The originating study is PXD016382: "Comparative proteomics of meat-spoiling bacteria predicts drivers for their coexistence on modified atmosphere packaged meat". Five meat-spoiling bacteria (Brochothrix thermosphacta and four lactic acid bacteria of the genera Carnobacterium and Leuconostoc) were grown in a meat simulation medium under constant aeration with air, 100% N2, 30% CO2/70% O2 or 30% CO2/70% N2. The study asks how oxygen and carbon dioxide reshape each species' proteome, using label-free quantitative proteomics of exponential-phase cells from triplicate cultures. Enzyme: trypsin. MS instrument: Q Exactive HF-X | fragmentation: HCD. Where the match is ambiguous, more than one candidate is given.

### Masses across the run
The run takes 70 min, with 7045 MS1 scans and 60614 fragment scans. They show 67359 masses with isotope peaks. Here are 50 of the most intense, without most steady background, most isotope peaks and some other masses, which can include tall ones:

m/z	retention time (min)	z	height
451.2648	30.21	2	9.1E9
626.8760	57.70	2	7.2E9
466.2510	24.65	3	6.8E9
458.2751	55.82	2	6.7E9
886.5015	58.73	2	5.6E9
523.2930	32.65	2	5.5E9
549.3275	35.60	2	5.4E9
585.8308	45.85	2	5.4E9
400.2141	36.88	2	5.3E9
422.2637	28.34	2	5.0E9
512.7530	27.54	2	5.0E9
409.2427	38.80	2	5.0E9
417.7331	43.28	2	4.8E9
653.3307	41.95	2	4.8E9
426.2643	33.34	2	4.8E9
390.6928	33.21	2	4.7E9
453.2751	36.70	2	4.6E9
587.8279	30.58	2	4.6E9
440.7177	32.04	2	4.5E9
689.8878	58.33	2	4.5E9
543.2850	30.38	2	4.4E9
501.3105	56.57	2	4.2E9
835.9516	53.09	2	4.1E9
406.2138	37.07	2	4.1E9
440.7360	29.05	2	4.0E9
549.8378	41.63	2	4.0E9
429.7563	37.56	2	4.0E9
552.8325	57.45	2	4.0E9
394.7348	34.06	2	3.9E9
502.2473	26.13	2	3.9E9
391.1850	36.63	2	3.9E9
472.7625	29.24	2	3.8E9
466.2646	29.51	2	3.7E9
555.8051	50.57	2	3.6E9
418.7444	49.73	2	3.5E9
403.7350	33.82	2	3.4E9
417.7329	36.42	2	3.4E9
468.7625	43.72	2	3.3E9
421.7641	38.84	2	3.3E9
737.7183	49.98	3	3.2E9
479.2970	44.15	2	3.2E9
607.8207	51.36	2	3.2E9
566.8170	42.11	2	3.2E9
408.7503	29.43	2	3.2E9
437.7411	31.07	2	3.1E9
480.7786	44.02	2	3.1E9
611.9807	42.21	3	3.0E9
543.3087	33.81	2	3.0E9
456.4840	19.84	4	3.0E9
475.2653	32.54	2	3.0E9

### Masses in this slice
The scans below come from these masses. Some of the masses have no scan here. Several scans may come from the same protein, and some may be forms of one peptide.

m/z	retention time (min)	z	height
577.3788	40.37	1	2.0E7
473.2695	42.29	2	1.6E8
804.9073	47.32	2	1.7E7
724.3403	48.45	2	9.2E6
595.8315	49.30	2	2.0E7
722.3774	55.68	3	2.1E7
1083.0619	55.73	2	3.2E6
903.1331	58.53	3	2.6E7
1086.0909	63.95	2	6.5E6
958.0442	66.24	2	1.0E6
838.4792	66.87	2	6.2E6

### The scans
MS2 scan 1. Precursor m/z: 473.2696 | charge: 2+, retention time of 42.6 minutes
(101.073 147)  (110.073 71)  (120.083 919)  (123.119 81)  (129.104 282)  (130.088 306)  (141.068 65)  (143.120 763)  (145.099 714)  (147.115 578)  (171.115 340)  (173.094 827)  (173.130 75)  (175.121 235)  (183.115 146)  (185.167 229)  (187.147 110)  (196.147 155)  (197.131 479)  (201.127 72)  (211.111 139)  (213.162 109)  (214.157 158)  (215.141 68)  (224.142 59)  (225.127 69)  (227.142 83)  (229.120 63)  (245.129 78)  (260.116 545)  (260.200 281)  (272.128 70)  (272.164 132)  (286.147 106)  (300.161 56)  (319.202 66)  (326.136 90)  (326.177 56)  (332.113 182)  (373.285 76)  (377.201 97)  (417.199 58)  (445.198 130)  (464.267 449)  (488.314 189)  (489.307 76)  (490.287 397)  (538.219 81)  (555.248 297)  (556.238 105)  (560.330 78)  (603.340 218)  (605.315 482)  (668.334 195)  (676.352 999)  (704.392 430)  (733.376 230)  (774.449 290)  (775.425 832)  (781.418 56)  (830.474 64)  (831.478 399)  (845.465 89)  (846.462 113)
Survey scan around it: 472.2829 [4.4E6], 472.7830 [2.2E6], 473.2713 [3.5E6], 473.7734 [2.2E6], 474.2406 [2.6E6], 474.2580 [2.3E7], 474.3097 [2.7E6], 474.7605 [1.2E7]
Ion assignments: y1 +K 147.115; y2 +I 260.200; y3 +I 373.285; y4 +D 488.314; y5 +D 603.340; y6 +T 704.392; y1-H2O 129.104; y1-NH3 130.088; b2-H2O 224.142; b2-NH3 225.127; b3-NH3 326.177; b5-H2O 555.248; b6-H2O 668.334; b7-H2O 781.418; a1 101.073; a2 214.157; precursor-H2O^2 464.267; int. TDD 332.113; int. LTDD 445.198
Best hit: QLTDDIIK
How sure: 90%
Protein: DNA primase (dnaG, A0ABM9VA24)

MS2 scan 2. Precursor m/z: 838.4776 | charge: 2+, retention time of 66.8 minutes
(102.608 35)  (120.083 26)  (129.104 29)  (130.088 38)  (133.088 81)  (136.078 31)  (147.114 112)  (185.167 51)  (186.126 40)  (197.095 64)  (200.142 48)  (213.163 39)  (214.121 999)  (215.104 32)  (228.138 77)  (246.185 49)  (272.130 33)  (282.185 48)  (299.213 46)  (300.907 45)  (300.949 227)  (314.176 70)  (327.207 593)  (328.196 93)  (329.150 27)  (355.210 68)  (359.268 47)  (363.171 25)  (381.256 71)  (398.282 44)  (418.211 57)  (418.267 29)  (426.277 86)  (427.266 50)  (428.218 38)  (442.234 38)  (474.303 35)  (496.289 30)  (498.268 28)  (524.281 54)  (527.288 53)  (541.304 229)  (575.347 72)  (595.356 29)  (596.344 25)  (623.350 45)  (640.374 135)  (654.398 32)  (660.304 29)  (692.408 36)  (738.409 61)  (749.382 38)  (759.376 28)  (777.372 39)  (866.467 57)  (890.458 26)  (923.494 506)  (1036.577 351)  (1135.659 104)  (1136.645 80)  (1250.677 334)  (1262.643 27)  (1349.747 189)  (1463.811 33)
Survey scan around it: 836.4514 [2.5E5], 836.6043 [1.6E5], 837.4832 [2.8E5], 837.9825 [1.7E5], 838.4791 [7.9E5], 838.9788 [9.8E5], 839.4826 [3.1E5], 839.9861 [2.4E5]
Ion assignments: y1 +K 147.114; y2 +V 246.185; y3 +L 359.268; y4 +D 474.303; y5 +T 575.347; y6 +Y 738.409; y7 +Q 866.467; y8 +G 923.494; y9 +I 1036.577; y10 +V 1135.659; y11 +D 1250.677; y12 +V 1349.747; b2 +VN 214.121; b3 +I 327.207; b4 +V 426.277; b5 +D 541.304; b6 +V 640.374; y1-H2O 129.104; y1-NH3 130.088; b2-NH3 197.095; b5-NH3 524.281; b6-NH3 623.350; a2 186.126; a3 299.213; a4 398.282; int. IV-CO 185.167; int. NI-CO 200.142; int. IV 213.163; int. VD 215.104; int. NI 228.138; int. VDV 314.176; int. NIVD 442.234; Imm-Y 136.078
Best hit: VNIVDVIGQYTDLVK
How sure: 99%
Protein: DNA primase (dnaG, A0ABM9VA24)

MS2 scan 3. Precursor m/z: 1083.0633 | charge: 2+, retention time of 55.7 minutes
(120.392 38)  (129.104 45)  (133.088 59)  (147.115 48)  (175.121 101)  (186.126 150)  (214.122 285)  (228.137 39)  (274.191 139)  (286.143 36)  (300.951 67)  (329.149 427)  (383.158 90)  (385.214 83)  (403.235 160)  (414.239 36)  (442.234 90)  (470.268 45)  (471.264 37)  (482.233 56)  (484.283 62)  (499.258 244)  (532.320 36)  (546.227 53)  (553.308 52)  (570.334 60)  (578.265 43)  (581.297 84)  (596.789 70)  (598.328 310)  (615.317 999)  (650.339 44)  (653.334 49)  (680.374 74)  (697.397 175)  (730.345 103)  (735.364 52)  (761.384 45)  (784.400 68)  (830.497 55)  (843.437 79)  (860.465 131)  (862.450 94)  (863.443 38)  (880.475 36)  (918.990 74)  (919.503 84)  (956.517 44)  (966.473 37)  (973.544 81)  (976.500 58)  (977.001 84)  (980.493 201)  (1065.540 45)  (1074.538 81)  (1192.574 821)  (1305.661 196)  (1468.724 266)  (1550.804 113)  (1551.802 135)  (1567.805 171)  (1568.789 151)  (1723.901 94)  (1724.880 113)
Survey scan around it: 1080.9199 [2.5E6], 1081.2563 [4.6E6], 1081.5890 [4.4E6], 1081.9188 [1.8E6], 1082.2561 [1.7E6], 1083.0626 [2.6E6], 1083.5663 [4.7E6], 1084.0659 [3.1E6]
Ion assignments: y1 +R 175.121; y2 +V 274.191; y3 +E 403.235; y5 +PD 615.317; y6 +D 730.345; y7 +L 843.437; y8 +H 980.493; y10 +PD 1192.574; y10^2 596.789; y11 +L 1305.661; y11^2 653.334; y12 +Y 1468.724; y13 +V 1567.805; y13^2 784.400; y15 +GV 1723.901; y15^2 862.450; y16^2 +I 918.990; y17^2 +D 976.500; b2 +NV 214.122; b3 +D 329.149; b4 +I 442.234; b5 +G 499.258; b6 +V 598.328; b7 +V 697.397; b8 +Y 860.465; b9 +L 973.544; b14 1550.804; b5-NH3 482.233; b6-NH3 581.297; b7-NH3 680.374; b9-NH3 956.517; a2 186.126; a4 414.239; a5 471.264; a6 570.334; precursor-NH3^2 1074.538; int. DIG 286.143; int. VDIG 385.214; int. PDHLD 578.265; y17^2 iso1 977.001; b14 iso1 1551.802
Best hit: NVDIGVVYLPDHLDPDEVR
How sure: 99%
Protein: DNA primase (dnaG, A0ABM9VA24)

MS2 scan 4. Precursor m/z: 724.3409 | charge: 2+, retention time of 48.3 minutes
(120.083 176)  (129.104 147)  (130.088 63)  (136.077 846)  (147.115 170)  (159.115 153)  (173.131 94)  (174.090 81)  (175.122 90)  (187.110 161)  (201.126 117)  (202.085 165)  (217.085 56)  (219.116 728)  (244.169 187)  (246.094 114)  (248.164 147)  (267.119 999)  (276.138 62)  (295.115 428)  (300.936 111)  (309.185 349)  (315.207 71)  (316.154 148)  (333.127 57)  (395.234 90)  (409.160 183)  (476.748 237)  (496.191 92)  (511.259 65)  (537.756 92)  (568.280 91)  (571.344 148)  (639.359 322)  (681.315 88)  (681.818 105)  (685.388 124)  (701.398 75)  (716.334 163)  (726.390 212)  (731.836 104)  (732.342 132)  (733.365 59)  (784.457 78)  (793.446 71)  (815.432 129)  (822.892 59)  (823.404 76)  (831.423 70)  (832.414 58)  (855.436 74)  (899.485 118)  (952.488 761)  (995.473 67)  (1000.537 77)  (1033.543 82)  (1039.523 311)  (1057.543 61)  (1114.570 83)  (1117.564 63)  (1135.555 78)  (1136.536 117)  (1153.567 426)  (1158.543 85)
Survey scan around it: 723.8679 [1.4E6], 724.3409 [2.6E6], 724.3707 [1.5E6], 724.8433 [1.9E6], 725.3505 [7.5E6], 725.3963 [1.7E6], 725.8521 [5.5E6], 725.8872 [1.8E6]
Ion assignments: y1 +K 147.115; y2 +T 248.164; y3 +F 395.234; y5 +PF 639.359; y6 +S 726.390; y7 +E 855.436; y8 +P 952.488; y8^2 476.748; y9 +S 1039.523; y10 +N 1153.567; b2 +YM 295.115; b3 +N 409.160; b4 +S 496.191; y1-H2O 129.104; y1-NH3 130.088; y9-H2O^2 511.259; y10-H2O 1135.555; y10-NH3 1136.536; y10-H2O^2 568.280; a2 267.119; int. NS-CO 174.090; int. NS 202.085; int. ES 217.085; int. MN 246.094; int. MNS 333.127; Imm-F 120.083; Imm-Y 136.077
Best hit: YMNSPESPFFTK
How sure: 99%
Protein: DNA primase (dnaG, A0ABM9VA24)

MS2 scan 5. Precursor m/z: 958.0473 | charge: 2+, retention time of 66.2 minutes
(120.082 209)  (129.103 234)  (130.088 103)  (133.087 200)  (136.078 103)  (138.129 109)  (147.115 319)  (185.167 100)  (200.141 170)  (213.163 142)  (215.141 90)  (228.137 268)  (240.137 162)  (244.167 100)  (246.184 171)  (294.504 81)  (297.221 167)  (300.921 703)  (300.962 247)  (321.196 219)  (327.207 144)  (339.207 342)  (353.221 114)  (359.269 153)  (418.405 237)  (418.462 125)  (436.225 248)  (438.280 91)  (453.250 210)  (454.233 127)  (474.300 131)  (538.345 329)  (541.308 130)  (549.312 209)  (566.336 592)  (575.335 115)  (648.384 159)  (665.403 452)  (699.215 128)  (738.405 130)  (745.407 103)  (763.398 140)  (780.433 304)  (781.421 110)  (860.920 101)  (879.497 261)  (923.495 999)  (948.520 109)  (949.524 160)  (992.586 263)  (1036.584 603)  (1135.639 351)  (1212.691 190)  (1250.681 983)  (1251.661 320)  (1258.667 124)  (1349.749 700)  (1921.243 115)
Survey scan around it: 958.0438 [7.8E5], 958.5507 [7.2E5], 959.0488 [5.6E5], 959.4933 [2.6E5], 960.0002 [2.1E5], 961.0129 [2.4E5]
Against scan 2, the neutral mass is about 239.14 Da heavier. Shared peaks include that scan's y3, y4, y6, y8, y9, y10, y11 and y12. Moved by the same mass: scan 2's b2 to 453.250 (b4 here), b3 to 566.336 (b5 here), b4 to 665.403 (b6 here), b5 to 780.433 (b7 here), b6 to 879.497 (b8 here).
Ion assignments: y1 +K 147.115; y2 +V 246.184; y3 +L 359.269; y4 +D 474.300; y6 +YT 738.405; y8 +GQ 923.495; y9 +I 1036.584; y10 +V 1135.639; y11 +D 1250.681; y12 +V 1349.749; b2 +[Gln->pyro-Glu]-QK 240.137; b3 +V 339.207; b4 +N 453.250; b5 +I 566.336; b6 +V 665.403; b7 +D 780.433; b8 +V 879.497; b9 +I 992.586; y1-H2O 129.103; y1-NH3 130.088; b3-H2O 321.196; b4-NH3 436.225; b5-NH3 549.312; b6-NH3 648.384; b7-NH3 763.398; a5 538.345; precursor-NH3^2 949.524; int. IV-CO 185.167; int. NI-CO 200.141; int. IV 213.163; int. NI 228.137; int. VNI 327.207; Imm-Y 136.078
Best hit: [Gln->pyro-Glu]-QKVNIVDVIGQYTDLVK
How sure: 99%
Protein: DNA primase (dnaG, A0ABM9VA24)

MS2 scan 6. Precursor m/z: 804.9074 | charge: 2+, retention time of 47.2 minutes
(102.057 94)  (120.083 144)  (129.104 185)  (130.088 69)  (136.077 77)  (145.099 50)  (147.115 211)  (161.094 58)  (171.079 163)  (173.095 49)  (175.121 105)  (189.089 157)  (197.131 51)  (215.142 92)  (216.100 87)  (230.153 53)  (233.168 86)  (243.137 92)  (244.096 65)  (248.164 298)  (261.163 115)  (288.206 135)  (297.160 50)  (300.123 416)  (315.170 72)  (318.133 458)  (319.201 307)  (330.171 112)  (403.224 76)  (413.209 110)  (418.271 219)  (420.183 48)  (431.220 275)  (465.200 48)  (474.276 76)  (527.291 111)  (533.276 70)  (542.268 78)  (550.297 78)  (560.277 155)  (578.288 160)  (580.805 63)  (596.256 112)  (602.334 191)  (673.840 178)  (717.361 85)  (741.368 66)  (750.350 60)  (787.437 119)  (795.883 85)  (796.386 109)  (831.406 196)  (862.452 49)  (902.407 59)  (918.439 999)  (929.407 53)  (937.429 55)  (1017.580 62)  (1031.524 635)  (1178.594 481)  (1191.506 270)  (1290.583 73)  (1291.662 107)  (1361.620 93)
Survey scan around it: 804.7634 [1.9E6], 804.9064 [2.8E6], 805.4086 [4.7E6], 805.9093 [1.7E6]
Ion assignments: y1 +R 175.121; y2 +L 288.206; y4 +GE 474.276; y5 +Q 602.334; y6 +D 717.361; y7 +N 831.406; y8 +S 918.439; y9 +I 1031.524; y10 +F 1178.594; b2 +TS 189.089; b3 +E 318.133; b4 +L 431.220; b5 +F 578.288; b2-H2O 171.079; b3-H2O 300.123; b4-H2O 413.209; b5-H2O 560.277; a2 161.094; a4 403.224; a5 550.297; precursor-NH3^2 796.386; int. EL-CO 215.142; int. DQ-CO 216.100; int. LF-CO 233.168; int. EL 243.137; int. DQ 244.096; int. LF 261.163; int. ISN-H2O 297.160; int. ISN 315.170; int. SEL 330.171; Imm-E 102.057; Imm-F 120.083
Best hit: TSELFISNDQGELR
How sure: 99%
Protein: DNA primase (dnaG, A0ABM9VA24)

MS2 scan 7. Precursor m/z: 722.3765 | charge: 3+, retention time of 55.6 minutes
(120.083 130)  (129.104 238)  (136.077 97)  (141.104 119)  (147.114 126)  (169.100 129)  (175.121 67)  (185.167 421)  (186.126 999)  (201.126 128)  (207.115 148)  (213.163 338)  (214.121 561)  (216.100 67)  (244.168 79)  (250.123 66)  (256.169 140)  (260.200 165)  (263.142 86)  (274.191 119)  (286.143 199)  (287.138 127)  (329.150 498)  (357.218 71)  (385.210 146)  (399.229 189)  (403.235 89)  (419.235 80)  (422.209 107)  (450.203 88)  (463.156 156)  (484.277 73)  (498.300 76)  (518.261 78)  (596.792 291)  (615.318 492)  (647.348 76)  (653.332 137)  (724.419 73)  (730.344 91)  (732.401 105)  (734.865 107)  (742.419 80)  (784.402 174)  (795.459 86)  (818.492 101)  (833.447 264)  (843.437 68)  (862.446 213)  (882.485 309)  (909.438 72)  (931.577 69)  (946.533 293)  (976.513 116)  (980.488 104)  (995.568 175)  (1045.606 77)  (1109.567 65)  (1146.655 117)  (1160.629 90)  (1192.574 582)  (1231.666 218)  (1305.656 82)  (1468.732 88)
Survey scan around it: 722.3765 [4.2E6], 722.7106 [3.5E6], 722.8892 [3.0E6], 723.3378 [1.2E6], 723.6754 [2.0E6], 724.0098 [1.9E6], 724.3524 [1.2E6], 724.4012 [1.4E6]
The same neutral mass as scan 3, at another charge and at about the same time. Recurring here: scan 3's y10, y10^2, y11, y11^2, y12, y13^2, y15^2 and y17^2.
Ion assignments: y1 +R 175.121; y2 +V 274.191; y3 +E 403.235; y4 +D 518.261; y5 +P 615.318; y6 +D 730.344; y7 +L 843.437; y8 +H 980.488; y10 +PD 1192.574; y10^2 596.792; y11 +L 1305.656; y11^2 653.332; y12 +Y 1468.732; y12^2 734.865; y13^2 +V 784.402; y15^2 +GV 862.446; y17^2 +DI 976.513; b2 +NV 214.121; b3 +D 329.150; a2 186.126; int. GVV 256.169; int. VY 263.142; int. DIG 286.143; int. VDIG 385.210; int. GVVY 419.235; Imm-Y 136.077
Best hit: NVDIGVVYLPDHLDPDEVR
How sure: 99%
Protein: DNA primase (dnaG, A0ABM9VA24)
Further peaks fit a co-eluting peptide: LVADVLTTLQADGK, charge 2, m/z 722.42; its peaks: y1 147.114; b2 213.163; b4 399.229; b5 498.300; y7 732.401; y8 833.447; y9 946.533; y10 1045.606; y11 1160.629; y12 1231.666

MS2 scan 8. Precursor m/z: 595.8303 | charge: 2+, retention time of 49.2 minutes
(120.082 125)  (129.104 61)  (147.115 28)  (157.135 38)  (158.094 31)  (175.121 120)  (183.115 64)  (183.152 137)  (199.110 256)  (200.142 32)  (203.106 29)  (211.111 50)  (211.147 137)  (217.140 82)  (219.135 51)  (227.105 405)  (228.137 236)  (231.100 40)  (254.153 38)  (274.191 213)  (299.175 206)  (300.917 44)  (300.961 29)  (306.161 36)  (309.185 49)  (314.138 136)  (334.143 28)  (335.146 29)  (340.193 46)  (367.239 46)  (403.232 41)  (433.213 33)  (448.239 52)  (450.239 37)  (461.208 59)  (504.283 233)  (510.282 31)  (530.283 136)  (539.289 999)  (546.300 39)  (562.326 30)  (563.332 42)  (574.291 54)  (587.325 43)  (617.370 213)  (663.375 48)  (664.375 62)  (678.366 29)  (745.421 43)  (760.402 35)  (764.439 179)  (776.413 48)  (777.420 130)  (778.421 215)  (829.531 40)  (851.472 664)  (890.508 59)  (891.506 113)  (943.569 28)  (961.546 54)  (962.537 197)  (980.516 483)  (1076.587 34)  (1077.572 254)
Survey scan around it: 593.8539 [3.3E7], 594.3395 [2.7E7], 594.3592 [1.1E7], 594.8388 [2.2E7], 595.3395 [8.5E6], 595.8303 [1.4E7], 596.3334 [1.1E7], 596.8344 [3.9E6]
Ion assignments: y1 +R 175.121; y2 +V 274.191; y3 +E 403.232; y4 +T 504.283; y5 +I 617.370; y5^2 309.185; y6 +F 764.439; y7 +S 851.472; y8 +E 980.516; y9 +P 1077.572; y9^2 539.289; b2 +IP 211.147; b3 +E 340.193; b5 +SF 574.291; y1-NH3 158.094; y9-H2O^2 530.283; a2 183.152; a5 546.300; int. PE-CO 199.110; int. TE-CO 203.106; int. PE 227.105; int. TE 231.100; int. PES 314.138; int. PESF 461.208; Imm-F 120.082
Best hit: IPESFITEVR
How sure: 99%
Protein: DNA primase (dnaG, A0ABM9VA24)

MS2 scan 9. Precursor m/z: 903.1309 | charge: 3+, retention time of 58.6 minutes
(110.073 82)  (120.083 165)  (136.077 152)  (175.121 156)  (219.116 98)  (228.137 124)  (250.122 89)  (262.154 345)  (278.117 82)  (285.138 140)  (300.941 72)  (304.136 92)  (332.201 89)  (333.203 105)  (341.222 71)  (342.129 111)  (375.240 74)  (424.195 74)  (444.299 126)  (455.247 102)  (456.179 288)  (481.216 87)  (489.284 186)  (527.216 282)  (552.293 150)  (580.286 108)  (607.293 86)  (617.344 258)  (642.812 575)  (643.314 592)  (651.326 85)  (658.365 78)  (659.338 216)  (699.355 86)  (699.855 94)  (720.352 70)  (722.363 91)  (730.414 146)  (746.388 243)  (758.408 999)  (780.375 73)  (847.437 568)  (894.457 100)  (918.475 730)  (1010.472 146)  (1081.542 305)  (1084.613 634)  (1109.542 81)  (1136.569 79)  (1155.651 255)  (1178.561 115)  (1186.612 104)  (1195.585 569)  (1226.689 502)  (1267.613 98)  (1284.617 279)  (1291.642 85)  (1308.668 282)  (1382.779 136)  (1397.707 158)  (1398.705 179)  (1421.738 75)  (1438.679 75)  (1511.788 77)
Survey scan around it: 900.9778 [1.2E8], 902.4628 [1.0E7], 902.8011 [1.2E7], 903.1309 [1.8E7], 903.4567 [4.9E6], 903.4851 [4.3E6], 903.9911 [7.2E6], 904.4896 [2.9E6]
Ion assignments: y1 +R 175.121; y2 +S 262.154; y3 +I 375.240; y4 +N 489.284; y5 +Q 617.344; y6 +E 746.388; y7 +T 847.437; y8 +A 918.475; y9 +Y 1081.542; y10 +N 1195.585; y11 +L 1308.668; b2 +HF 285.138; b4 +GI 455.247; b6 +GF 659.338; b7 +V 758.408; b11^2 607.293; b12 +A 1284.617; b12^2 642.812; b13 +L 1397.707; b13^2 699.355; b16^2 +LNY 894.457; y10-NH3 1178.561; y11-NH3 1291.642; a7 730.414; int. LN 228.137; int. NY-CO 250.122; int. NY 278.117; int. LLN 341.222; int. PEDN 456.179; int. PEDNA 527.216; Imm-H 110.073; Imm-F 120.083; Imm-Y 136.077; b12^2 iso1 643.314; b13^2 iso1 699.855; b13 iso1 1398.705
Best hit: HFGIGFVPEDNALLNYATEQNISR as its M+2 isotope
How sure: 99%
Protein: DNA primase (dnaG, A0ABM9VA24)

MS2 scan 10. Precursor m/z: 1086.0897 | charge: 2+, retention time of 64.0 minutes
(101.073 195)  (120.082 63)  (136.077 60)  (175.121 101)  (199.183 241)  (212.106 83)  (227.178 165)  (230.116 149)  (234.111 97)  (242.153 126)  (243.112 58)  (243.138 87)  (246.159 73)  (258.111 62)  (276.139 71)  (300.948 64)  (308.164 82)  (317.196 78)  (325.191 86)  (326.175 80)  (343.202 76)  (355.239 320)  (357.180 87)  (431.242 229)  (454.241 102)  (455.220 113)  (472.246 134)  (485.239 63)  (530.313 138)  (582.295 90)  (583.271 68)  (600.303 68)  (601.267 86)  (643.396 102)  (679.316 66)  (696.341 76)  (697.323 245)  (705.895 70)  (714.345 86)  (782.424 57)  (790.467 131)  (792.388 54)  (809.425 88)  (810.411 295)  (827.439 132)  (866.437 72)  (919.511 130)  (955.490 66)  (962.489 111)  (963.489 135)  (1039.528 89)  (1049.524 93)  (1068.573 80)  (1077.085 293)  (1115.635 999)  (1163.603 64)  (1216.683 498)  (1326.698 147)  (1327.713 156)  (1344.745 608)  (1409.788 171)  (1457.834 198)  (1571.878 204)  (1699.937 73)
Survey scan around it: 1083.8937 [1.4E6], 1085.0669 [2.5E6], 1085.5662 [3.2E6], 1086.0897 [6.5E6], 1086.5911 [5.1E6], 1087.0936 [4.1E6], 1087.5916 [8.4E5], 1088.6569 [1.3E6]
Ion assignments: y1 +R 175.121; y2 +A 246.159; y3 +A 317.196; y4 +N 431.242; y5 +V 530.313; y6 +L 643.396; y7 +F 790.467; y8 +E 919.511; y10 +PV 1115.635; y11 +T 1216.683; y12 +Q 1344.745; y13 +I 1457.834; y14 +N 1571.878; y15 +Q 1699.937; b2 +QT 230.116; b3 +L 343.202; b4 +E 472.246; b5 +Q 600.303; b6 +N 714.345; b7 +I 827.439; b8 +Q 955.490; y12-NH3 1327.713; b2-H2O 212.106; b3-H2O 325.191; b3-NH3 326.175; b4-NH3 455.220; b5-H2O 582.295; b6-H2O 696.341; b6-NH3 697.323; b7-H2O 809.425; b7-NH3 810.411; b9-NH3 1039.528; a1 101.073; precursor-H2O^2 1077.085; int. IQ 242.153; int. QN 243.112; int. LE 243.138; int. EQ 258.111; int. LEQN 485.239; Imm-F 120.082
Best hit: QTLEQNIQTPVEFLVNAAR
How sure: 99%
Protein: DNA primase (dnaG, A0ABM9VA24)

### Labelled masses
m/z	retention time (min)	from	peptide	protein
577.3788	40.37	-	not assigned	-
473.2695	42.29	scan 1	QLTDDIIK	dnaG
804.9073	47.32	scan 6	TSELFISNDQGELR	dnaG
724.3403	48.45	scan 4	YMNSPESPFFTK	dnaG
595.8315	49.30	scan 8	IPESFITEVR	dnaG
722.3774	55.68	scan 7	NVDIGVVYLPDHLDPDEVR	dnaG
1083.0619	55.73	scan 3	NVDIGVVYLPDHLDPDEVR	dnaG
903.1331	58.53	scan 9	HFGIGFVPEDNALLNYATEQNISR as its M+2 isotope	dnaG
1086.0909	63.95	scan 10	QTLEQNIQTPVEFLVNAAR	dnaG
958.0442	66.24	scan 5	[Gln->pyro-Glu]-QKVNIVDVIGQYTDLVK	dnaG
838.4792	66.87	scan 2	VNIVDVIGQYTDLVK	dnaG

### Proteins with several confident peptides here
- Scans 1, 2, 3, 4, 5, 6, 7, 8, 9 and 10: 9 peptides of DNA primase (dnaG, A0ABM9VA24). These scans cover residues 5-31, 149-180, 185-198, 232-243, 333-351 and 361-379 of its 615 residues.